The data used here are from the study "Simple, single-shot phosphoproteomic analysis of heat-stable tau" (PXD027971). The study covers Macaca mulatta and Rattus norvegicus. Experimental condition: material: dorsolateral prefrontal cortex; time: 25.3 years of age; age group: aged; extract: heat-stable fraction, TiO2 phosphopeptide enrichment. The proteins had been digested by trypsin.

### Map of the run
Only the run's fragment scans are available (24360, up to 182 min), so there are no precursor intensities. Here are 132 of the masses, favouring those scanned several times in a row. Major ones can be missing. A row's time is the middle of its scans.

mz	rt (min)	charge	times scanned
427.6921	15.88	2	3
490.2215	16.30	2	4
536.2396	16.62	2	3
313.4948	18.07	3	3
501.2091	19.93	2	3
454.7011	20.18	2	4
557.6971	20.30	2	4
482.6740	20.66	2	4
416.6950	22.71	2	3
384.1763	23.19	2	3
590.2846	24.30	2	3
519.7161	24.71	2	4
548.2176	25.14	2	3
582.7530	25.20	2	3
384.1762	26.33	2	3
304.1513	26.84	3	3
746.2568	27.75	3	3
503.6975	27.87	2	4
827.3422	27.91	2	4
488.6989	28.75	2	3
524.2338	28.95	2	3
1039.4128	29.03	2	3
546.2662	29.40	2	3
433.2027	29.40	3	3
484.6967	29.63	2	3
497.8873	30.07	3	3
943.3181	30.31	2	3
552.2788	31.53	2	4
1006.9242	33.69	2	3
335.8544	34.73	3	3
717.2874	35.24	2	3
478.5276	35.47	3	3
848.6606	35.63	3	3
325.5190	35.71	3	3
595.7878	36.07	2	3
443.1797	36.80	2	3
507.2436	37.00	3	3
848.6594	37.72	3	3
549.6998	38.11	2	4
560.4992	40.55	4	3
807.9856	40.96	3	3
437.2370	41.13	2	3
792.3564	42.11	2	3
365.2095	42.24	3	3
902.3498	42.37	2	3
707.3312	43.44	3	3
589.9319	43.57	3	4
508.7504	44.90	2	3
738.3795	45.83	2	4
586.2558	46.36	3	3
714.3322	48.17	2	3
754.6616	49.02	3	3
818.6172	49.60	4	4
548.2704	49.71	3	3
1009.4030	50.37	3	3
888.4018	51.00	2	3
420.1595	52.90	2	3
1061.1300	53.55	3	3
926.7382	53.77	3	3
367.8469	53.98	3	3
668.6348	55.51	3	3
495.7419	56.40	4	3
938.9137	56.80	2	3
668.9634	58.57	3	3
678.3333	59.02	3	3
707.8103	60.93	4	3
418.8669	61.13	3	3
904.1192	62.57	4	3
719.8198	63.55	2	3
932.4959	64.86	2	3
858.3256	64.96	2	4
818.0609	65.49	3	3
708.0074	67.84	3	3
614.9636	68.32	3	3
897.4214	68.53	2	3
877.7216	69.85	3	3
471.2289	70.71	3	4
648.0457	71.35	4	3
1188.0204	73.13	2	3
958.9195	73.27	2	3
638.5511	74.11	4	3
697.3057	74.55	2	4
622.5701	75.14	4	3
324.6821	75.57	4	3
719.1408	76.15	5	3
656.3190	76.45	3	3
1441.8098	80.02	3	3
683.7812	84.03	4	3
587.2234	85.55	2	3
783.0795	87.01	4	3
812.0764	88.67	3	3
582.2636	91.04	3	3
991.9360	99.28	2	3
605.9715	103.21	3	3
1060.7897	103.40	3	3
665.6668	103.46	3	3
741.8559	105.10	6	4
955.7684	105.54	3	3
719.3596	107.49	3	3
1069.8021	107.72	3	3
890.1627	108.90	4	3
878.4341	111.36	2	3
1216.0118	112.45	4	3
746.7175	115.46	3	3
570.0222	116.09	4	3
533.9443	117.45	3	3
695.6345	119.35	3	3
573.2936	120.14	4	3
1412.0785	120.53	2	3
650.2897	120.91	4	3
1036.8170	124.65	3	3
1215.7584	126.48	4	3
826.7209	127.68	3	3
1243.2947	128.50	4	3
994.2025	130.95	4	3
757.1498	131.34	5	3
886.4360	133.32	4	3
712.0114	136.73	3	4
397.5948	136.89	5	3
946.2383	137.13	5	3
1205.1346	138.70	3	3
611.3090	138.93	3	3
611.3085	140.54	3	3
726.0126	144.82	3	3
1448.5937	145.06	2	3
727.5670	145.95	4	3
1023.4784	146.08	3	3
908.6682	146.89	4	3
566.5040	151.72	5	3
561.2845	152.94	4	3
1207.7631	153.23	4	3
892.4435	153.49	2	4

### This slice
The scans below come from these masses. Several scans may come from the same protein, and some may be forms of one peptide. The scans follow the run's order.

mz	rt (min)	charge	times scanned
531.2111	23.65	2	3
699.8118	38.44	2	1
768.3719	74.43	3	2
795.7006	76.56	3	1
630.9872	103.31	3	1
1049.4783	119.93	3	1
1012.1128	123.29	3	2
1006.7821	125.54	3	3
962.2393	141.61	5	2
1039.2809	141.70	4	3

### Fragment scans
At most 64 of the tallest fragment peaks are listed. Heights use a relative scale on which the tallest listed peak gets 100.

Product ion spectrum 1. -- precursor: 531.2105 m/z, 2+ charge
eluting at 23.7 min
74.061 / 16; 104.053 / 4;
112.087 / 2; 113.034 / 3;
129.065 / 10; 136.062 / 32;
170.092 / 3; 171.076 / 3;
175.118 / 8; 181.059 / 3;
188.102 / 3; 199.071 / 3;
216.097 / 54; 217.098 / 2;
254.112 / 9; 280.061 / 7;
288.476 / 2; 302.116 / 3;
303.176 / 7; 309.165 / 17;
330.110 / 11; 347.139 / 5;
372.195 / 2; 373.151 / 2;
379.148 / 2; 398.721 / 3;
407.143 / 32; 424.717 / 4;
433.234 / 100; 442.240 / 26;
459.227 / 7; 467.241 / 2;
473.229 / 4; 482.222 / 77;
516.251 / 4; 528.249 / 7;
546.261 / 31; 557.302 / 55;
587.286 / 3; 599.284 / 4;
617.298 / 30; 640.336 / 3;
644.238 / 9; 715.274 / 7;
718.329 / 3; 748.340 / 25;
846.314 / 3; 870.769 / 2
Leading candidate: TNMASSS(ph)QR
ID confidence: moderate, 65%
Not ruled out: TNMASS(ph)SQR (very low, 25%); TNMAS(ph)SSQR (very low, 5%)
The peaks do not settle the modification site.
Interpreted peaks (best match): 74.061 -> a1 | 104.053 -> imm. M | 112.087 -> imm. R-17 | 175.118 -> y1 | 188.102 -> a2 | 199.071 -> b2-17 | 216.097 -> b2 | 303.176 -> y2 | 330.110 -> b3-17 | 347.139 -> b3 | 372.195 -> y3-98 | 459.227 -> y4-98 | 482.222 -> precursor-98(2+) | 546.261 -> y5-98 | 617.298 -> y6-98 | 644.238 -> y5 | 715.274 -> y6 | 748.340 -> y7-98 | 846.314 -> y7

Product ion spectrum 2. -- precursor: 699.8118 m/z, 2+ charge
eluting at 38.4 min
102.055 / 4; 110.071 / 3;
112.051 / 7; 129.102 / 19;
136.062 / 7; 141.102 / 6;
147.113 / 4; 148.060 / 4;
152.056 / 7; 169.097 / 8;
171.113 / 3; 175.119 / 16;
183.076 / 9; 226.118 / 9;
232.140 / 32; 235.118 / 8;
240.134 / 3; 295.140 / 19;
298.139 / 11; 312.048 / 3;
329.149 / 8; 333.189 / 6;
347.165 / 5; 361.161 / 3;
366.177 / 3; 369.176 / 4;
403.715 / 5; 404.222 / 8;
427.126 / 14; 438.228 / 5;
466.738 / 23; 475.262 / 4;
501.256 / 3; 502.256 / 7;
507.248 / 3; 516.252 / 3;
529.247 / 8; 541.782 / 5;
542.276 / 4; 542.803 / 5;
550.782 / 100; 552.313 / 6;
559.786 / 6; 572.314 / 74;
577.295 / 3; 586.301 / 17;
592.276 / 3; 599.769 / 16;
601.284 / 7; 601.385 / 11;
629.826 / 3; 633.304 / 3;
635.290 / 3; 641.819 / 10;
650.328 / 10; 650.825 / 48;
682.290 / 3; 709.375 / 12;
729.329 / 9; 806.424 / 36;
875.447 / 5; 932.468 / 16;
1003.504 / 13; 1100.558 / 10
Leading candidate: (ac)-SAPAGS(ph)PHPAASAR
ID confidence: very high, 99%
Interpreted peaks: 102.055 -> a1 | 110.071 -> imm. H | 141.102 -> AP-28 internal | 169.097 -> AP internal | 175.119 -> y1 | 183.076 -> b2-18 | 226.118 -> PAG internal | 235.118 -> PH internal | 240.134 -> APA internal | 298.139 -> b3 | 333.189 -> y3 | 369.176 -> b4 | 403.715 -> y8(2+) | 404.222 -> y4 | 438.228 -> y9-98(2+) | 466.738 -> y10-98(2+) | 475.262 -> y5 | 502.256 -> y11-98(2+) | 550.782 -> y12-98(2+) | 572.314 -> y6 | 586.301 -> y13-98(2+) | 592.276 -> b7-98 | 599.769 -> y12(2+) | 635.290 -> y13(2+) | 650.825 -> precursor-98(2+) | 709.375 -> y7 | 729.329 -> b8-98 | 806.424 -> y8 | 875.447 -> y9-98 | 932.468 -> y10-98 | 1003.504 -> y11-98 | 1100.558 -> y12-98

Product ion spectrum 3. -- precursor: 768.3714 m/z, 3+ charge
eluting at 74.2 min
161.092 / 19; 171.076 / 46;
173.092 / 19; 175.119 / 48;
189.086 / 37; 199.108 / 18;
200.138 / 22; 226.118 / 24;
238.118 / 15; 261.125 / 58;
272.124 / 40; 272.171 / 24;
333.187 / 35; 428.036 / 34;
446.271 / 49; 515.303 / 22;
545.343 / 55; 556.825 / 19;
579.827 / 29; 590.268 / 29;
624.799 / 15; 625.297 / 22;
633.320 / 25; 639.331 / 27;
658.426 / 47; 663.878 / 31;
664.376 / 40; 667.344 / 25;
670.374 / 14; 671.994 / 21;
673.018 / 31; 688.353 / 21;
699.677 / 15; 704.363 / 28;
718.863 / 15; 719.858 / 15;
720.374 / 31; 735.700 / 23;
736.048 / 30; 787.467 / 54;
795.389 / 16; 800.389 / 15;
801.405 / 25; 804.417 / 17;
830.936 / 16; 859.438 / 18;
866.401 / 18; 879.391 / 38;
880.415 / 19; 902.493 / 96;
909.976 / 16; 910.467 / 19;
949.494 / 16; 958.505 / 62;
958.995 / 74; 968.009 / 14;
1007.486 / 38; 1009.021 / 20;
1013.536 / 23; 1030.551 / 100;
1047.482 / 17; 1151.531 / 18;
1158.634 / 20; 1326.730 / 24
Leading candidate: TSTPTGHGAS(ph)PAKQDELVISAR
ID confidence: very high, 99%
Interpreted peaks: 161.092 -> a2 | 171.076 -> b2-18 | 175.119 -> y1 | 189.086 -> b2 | 199.108 -> TP internal | 200.138 -> AK internal | 272.124 -> b3-18 | 333.187 -> y3 | 446.271 -> y4 | 545.343 -> y5 | 579.827 -> y10(2+) | 658.426 -> y6 | 663.878 -> y12(2+) | 664.376 -> y12(2+) M+1 | 671.994 -> y19(3+) | 787.467 -> y7 | 830.936 -> y16-98(2+) | 879.391 -> b10-98 | 902.493 -> y8 | 909.976 -> y18-98(2+) | 958.505 -> y19-98(2+) | 1007.486 -> y19(2+) | 1009.021 -> y20-98(2+) | 1030.551 -> y9 | 1047.482 -> b12-98 | 1158.634 -> y10 | 1326.730 -> y12

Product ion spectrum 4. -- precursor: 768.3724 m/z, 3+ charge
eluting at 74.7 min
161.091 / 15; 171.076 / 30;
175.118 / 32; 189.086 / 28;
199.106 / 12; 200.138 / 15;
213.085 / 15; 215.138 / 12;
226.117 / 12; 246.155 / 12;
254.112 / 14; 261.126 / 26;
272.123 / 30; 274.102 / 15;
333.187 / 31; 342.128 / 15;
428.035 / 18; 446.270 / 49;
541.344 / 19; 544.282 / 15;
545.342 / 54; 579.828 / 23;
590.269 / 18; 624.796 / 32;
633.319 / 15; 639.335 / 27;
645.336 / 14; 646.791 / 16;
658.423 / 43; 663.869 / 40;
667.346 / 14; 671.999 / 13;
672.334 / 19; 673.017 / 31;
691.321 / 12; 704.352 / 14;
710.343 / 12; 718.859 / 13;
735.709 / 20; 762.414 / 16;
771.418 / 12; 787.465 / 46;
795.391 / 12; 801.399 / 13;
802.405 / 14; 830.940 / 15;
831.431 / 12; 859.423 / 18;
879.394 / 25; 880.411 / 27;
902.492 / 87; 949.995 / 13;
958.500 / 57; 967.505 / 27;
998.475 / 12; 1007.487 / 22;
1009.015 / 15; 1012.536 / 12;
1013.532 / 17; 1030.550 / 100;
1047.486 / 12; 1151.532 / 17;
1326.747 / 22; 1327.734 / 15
Same precursor as scan 3. Recurring here: that scan's y6, y7, y8, y9, y10(2+), y12(2+), y19(2+) and y19(3+).
Leading candidate: TSTPTGHGAS(ph)PAKQDELVISAR
ID confidence: high, 95%
Interpreted peaks: 161.091 -> a2 | 171.076 -> b2-18 | 175.118 -> y1 | 189.086 -> b2 | 199.106 -> TP internal | 200.138 -> AK internal | 246.155 -> y2 | 272.123 -> b3-18 | 333.187 -> y3 | 446.270 -> y4 | 545.342 -> y5 | 579.828 -> y10(2+) | 658.423 -> y6 | 663.869 -> y12(2+) | 671.999 -> y19(3+) | 672.334 -> y19(3+) M+1 | 735.709 -> precursor-98(3+) | 762.414 -> y15-98(2+) | 787.465 -> y7 | 830.940 -> y16-98(2+) | 879.394 -> b10-98 | 902.492 -> y8 | 958.500 -> y19-98(2+) | 998.475 -> y19-18(2+) | 1007.487 -> y19(2+) | 1009.015 -> y20-98(2+) | 1012.536 -> y9-18 | 1013.532 -> y9-17 | 1030.550 -> y9 | 1047.486 -> b12-98

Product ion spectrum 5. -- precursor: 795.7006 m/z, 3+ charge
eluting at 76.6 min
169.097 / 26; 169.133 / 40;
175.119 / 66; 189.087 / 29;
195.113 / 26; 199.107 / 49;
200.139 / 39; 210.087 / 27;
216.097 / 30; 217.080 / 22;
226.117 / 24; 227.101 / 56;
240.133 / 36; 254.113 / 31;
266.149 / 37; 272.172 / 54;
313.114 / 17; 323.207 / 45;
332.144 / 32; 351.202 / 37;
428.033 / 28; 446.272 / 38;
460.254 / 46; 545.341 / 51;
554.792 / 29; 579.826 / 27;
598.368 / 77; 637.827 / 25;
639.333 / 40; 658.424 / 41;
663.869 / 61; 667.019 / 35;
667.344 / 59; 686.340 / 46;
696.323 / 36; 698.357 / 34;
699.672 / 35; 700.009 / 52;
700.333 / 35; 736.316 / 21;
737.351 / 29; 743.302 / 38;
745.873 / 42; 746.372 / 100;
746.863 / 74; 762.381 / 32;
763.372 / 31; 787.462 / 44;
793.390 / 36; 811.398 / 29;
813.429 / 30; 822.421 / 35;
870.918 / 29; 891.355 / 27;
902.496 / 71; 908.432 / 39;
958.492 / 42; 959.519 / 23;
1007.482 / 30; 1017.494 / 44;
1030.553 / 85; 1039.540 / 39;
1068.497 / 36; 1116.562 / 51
Leading candidate: TST(ph)PTGHGAS(ph)PAKQDELVISAR selected as M+2
ID confidence: high, 90%
Interpreted peaks: 175.119 -> y1 | 189.087 -> b2 | 446.272 -> y4 | 545.341 -> y5 | 579.826 -> y10(2+) | 658.424 -> y6 | 663.869 -> y12(2+) | 787.462 -> y7 | 811.398 -> y15(2+) | 870.918 -> y16-18(2+) | 902.496 -> y8 | 908.432 -> y17(2+) | 958.492 -> y19-98(2+) | 1007.482 -> y19(2+) | 1030.553 -> y9

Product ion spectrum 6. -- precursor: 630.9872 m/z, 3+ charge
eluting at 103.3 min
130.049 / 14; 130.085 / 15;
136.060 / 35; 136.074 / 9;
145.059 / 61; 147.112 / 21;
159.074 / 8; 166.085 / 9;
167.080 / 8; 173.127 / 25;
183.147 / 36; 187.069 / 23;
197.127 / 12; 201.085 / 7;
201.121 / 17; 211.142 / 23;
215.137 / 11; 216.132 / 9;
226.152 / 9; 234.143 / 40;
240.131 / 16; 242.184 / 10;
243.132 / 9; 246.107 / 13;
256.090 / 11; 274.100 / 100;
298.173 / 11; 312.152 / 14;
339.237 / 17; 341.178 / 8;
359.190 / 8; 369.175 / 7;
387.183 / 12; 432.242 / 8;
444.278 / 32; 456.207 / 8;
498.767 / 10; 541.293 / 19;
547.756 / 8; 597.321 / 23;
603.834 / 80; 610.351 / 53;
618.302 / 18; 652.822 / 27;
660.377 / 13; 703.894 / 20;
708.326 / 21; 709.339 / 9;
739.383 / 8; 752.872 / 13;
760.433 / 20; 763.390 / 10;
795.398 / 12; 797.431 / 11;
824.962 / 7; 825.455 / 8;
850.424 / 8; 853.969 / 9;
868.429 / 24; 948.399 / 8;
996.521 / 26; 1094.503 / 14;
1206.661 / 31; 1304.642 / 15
Leading candidate: SGEISLPIKEEPS(ph)PISK
ID confidence: very high, 99%
Interpreted peaks: 130.085 -> y1-17 | 145.059 -> b2 | 147.112 -> y1 | 159.074 -> GE-28 internal | 173.127 -> IS-28 internal | 183.147 -> LP-28 internal | 187.069 -> GE internal | 201.121 -> IS internal | 211.142 -> LP internal | 215.137 -> EI-28 internal | 216.132 -> y2-18 | 234.143 -> y2 | 242.184 -> IK internal | 243.132 -> EI internal | 246.107 -> a3 | 256.090 -> b3-18 | 274.100 -> b3 | 298.173 -> SLP internal | 339.237 -> PIK internal | 359.190 -> a4 | 369.175 -> b4-18 | 387.183 -> b4 | 444.278 -> y4 | 456.207 -> b5-18 | 498.767 -> y9-98(2+) | 547.756 -> y9(2+) | 597.321 -> PIKEE internal | 603.834 -> y11-98(2+) | 610.351 -> y6-98 | 652.822 -> y11(2+) | 660.377 -> y12-98(2+) | 703.894 -> y13-98(2+) | 708.326 -> y6 | 752.872 -> y13(2+) | 760.433 -> y14-98(2+) | 797.431 -> b8 | 868.429 -> y8-98 | 948.399 -> y8-18 | 996.521 -> y9-98 | 1094.503 -> y9 | 1206.661 -> y11-98 | 1304.642 -> y11

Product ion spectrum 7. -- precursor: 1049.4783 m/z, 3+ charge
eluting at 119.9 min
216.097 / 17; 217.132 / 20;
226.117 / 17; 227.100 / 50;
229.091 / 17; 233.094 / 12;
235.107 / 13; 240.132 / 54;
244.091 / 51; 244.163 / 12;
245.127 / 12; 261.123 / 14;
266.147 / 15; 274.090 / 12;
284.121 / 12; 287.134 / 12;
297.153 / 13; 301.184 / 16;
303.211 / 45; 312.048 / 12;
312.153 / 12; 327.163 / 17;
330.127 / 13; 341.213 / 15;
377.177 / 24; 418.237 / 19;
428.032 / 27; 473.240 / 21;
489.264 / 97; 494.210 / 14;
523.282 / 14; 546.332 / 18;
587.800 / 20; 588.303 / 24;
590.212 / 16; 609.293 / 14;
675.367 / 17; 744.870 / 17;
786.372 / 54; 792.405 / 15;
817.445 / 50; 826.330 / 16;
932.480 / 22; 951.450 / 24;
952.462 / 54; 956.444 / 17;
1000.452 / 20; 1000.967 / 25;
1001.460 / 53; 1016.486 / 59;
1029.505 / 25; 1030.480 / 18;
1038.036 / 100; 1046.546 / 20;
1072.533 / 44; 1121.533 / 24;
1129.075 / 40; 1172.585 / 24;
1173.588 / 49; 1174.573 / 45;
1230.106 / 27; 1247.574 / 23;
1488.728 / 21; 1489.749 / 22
Leading candidate: MTNNEDSLS(ph)PTSSTLSNLELDAAEKDRK
ID confidence: high, 95%
Interpreted peaks: 233.094 -> b2 | 303.211 -> y2 | 418.237 -> y3 | 523.282 -> y9(2+) | 546.332 -> y4 | 587.800 -> y10(2+) | 588.303 -> y10(2+) M+1 | 590.212 -> b5 | 675.367 -> y5 | 744.870 -> y13(2+) | 792.405 -> y14-18(2+) | 817.445 -> y7 | 932.480 -> y8 | 1029.505 -> y19-17(2+) | 1038.036 -> y19(2+) | 1072.533 -> y20-98(2+) | 1121.533 -> y20(2+) | 1129.075 -> y21-98(2+) | 1172.585 -> y22-98(2+) | 1230.106 -> y23-98(2+)

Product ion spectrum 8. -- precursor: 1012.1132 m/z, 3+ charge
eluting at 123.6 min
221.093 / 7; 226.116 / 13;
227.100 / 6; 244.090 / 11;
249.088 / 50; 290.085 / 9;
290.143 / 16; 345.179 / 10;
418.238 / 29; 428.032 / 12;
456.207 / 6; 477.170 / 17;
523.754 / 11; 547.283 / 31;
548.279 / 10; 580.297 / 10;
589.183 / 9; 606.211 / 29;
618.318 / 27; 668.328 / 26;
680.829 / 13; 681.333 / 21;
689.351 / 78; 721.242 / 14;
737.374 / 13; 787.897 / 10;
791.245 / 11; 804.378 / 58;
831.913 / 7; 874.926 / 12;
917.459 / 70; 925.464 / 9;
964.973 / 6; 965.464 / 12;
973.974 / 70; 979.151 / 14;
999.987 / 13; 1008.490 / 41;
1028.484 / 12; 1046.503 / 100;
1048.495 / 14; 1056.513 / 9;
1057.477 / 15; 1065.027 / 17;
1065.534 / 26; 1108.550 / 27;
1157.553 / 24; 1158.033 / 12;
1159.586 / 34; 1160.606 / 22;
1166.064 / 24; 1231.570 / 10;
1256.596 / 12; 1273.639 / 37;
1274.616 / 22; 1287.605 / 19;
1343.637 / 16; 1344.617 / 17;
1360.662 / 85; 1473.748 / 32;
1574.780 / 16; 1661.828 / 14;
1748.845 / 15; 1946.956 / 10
Leading candidate: M(ox)TNNEDSLS(ph)PTSSTLSNLELDAAEKDR
ID confidence: very high, 99%
Interpreted peaks: 221.093 -> a2 | 244.090 -> NE internal | 249.088 -> b2 | 290.143 -> y2 | 345.179 -> y6(2+) | 418.238 -> y3 | 477.170 -> b4 | 523.754 -> y9(2+) | 547.283 -> y4 | 580.297 -> y10(2+) | 589.183 -> b5-17 | 606.211 -> b5 | 618.318 -> y5 | 680.829 -> y12(2+) | 681.333 -> y12(2+) M+1 | 689.351 -> y6 | 721.242 -> b6 | 737.374 -> y13(2+) | 787.897 -> y14(2+) | 791.245 -> b7-17 | 804.378 -> y7 | 874.926 -> y16(2+) | 917.459 -> y8 | 925.464 -> y17(2+) | 964.973 -> y18-18(2+) | 965.464 -> y18-17(2+) | 973.974 -> y18(2+) | 1008.490 -> y19-98(2+) | 1028.484 -> y9-18 | 1046.503 -> y9 | 1057.477 -> y19(2+) | 1065.027 -> y20-98(2+) | 1065.534 -> y20-98(2+) M+1 | 1108.550 -> y21-98(2+) | 1157.553 -> y21(2+) | 1159.586 -> y10 | 1166.064 -> y22-98(2+) | 1256.596 -> y11-17 | 1273.639 -> y11 | 1287.605 -> y24-98(2+) | 1343.637 -> y12-17 | 1344.617 -> y25-98(2+) | 1360.662 -> y12 | 1473.748 -> y13 | 1574.780 -> y14 | 1661.828 -> y15 | 1748.845 -> y16 | 1946.956 -> y18

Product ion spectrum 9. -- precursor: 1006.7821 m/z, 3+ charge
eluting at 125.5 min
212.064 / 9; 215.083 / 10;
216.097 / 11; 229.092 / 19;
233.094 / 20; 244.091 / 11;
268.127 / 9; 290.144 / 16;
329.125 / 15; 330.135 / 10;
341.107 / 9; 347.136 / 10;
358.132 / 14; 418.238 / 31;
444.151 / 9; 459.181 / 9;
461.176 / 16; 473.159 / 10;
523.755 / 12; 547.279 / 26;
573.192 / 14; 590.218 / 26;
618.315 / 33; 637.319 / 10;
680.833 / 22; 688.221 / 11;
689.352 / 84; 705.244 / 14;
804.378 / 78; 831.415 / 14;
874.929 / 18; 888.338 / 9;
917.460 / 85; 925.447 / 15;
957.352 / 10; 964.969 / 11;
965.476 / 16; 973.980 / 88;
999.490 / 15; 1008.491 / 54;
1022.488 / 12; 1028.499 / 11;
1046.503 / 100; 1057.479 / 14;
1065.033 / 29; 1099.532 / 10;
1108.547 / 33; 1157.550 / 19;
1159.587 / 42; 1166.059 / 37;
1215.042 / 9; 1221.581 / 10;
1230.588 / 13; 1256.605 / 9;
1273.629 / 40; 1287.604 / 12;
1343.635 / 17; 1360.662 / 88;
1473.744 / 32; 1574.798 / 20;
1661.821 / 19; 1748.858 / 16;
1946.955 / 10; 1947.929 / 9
Relative to scan 8, this peptide measures about 15.99 Da lighter. The peaks in common include that scan's y14, y15, y16, y16(2+), y17(2+), y18, y18(2+) and y19(2+). Shifted by that mass: scan 8's b2 to 233.094, b4 to 461.176, b5 to 590.218, b6 to 705.244.
Leading candidate: MTNNEDSLS(ph)PTSSTLSNLELDAAEKDR
ID confidence: very high, 99%
Interpreted peaks: 215.083 -> b2-18 | 216.097 -> TN internal | 229.092 -> NN internal | 233.094 -> b2 | 244.091 -> NE internal | 290.144 -> y2 | 329.125 -> b3-18 | 330.135 -> TNN internal | 347.136 -> b3 | 358.132 -> NNE internal | 418.238 -> y3 | 444.151 -> b4-17 | 459.181 -> TNNE internal | 461.176 -> b4 | 473.159 -> NNED internal | 523.755 -> y9(2+) | 547.279 -> y4 | 573.192 -> b5-17 | 590.218 -> b5 | 618.315 -> y5 | 637.319 -> y11(2+) | 680.833 -> y12(2+) | 688.221 -> b6-17 | 689.352 -> y6 | 705.244 -> b6 | 804.378 -> y7 | 831.415 -> y15(2+) | 874.929 -> y16(2+) | 888.338 -> b8-17 | 917.460 -> y8 | 925.447 -> y17(2+) | 964.969 -> y18-18(2+) | 965.476 -> y18-18(2+) M+1 | 973.980 -> y18(2+) | 1008.491 -> y19-98(2+) | 1028.499 -> y9-18 | 1046.503 -> y9 | 1057.479 -> y19(2+) | 1065.033 -> y20-98(2+) | 1108.547 -> y21-98(2+) | 1159.587 -> y10 | 1166.059 -> y22-98(2+) | 1215.042 -> y22(2+) | 1230.588 -> y23-98(2+) | 1256.605 -> y11-17 | 1273.629 -> y11 | 1287.604 -> y24-98(2+) | 1343.635 -> y12-17 | 1360.662 -> y12 | 1473.744 -> y13 | 1574.798 -> y14 | 1661.821 -> y15 | 1748.858 -> y16 | 1946.955 -> y18

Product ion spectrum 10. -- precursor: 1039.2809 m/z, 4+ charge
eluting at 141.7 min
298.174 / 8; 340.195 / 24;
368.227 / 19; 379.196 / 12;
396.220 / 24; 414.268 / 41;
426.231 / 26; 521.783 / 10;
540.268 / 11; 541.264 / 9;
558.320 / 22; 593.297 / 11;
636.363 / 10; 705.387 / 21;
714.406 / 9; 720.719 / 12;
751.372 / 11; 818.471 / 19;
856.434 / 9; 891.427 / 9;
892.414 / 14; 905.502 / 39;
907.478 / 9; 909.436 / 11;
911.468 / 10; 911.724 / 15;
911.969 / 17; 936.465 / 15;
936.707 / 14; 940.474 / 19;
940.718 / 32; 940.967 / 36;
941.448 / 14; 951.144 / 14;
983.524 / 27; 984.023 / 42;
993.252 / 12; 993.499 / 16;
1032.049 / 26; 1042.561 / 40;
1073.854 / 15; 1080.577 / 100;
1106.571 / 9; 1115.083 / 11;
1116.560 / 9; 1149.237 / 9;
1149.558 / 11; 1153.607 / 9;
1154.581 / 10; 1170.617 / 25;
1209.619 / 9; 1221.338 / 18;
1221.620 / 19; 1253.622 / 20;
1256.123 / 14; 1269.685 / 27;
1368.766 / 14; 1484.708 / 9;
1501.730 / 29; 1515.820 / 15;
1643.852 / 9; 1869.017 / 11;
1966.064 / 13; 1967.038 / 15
Leading candidate: NAPLPSLQNGPNTPNKPSS(ph)PPPPQQFVVQHSLFGSPVAK
ID confidence: high, 90%
Interpreted peaks: 298.174 -> LPS internal | 340.195 -> PNK internal | 368.227 -> a4 | 379.196 -> b4-17 | 396.220 -> b4 | 414.268 -> y4 | 426.231 -> PSLQ internal | 521.783 -> y10(2+) | 558.320 -> y6 | 636.363 -> PLPSLQ internal | 705.387 -> y7 | 720.719 -> y20(3+) | 818.471 -> y8 | 905.502 -> y9 | 983.524 -> y18(2+) | 984.023 -> y18(2+) M+1 | 1032.049 -> y19(2+) | 1042.561 -> y10 | 1073.854 -> y30(3+) | 1080.577 -> y20(2+) | 1115.083 -> y21-98(2+) | 1170.617 -> y11 | 1253.622 -> y35(3+) | 1256.123 -> y23(2+) | 1269.685 -> y12 | 1515.820 -> y14

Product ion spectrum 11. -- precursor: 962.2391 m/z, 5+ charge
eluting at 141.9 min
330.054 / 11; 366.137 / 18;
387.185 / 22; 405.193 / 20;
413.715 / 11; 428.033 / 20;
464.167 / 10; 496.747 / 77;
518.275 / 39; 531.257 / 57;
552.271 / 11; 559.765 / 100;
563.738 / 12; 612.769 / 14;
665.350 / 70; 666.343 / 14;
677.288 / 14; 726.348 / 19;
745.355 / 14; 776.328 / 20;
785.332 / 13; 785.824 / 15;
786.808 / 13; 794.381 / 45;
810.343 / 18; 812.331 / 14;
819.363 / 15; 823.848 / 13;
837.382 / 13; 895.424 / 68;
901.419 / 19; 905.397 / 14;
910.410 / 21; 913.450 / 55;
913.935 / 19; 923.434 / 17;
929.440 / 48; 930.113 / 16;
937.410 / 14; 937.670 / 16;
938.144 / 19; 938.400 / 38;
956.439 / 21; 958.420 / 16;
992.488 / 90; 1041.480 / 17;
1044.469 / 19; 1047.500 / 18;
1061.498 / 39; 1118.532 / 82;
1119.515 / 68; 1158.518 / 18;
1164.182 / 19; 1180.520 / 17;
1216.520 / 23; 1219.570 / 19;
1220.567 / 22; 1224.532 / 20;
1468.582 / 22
Leading candidate: no peptide assigned

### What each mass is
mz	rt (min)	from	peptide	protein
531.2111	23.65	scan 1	TNMASSS(ph)QR (site uncertain)	CETN2
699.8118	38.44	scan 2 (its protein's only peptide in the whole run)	(ac)-SAPAGS(ph)PHPAASAR	SEC24B (rests on one peptide)
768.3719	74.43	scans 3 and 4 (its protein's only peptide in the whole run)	TSTPTGHGAS(ph)PAKQDELVISAR	Diacylglycerol lipase-alpha (G7ND10) (rests on one peptide)
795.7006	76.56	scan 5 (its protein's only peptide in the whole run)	TST(ph)PTGHGAS(ph)PAKQDELVISAR selected as M+2	Diacylglycerol lipase-alpha (G7ND10) (rests on one peptide)
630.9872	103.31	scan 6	SGEISLPIKEEPS(ph)PISK	Myocardin-related transcription factor B (G7NPP3)
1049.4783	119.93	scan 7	MTNNEDSLS(ph)PTSSTLSNLELDAAEKDRK	Myocardin-related transcription factor B (G7NPP3)
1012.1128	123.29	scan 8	M(ox)TNNEDSLS(ph)PTSSTLSNLELDAAEKDR	Myocardin-related transcription factor B (G7NPP3)
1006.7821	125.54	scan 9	MTNNEDSLS(ph)PTSSTLSNLELDAAEKDR	Myocardin-related transcription factor B (G7NPP3)
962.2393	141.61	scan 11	unknown	-
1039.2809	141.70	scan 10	NAPLPSLQNGPNTPNKPSS(ph)PPPPQQFVVQHSLFGSPVAK	Myocardin-related transcription factor B (G7NPP3)

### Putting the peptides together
- Scans 6, 7, 8, 9 and 10: 4 peptides of Myocardin-related transcription factor B (EGK_12521, G7NPP3). These scans cover residues 535-562, 829-867 and 909-925 of its 1088 residues.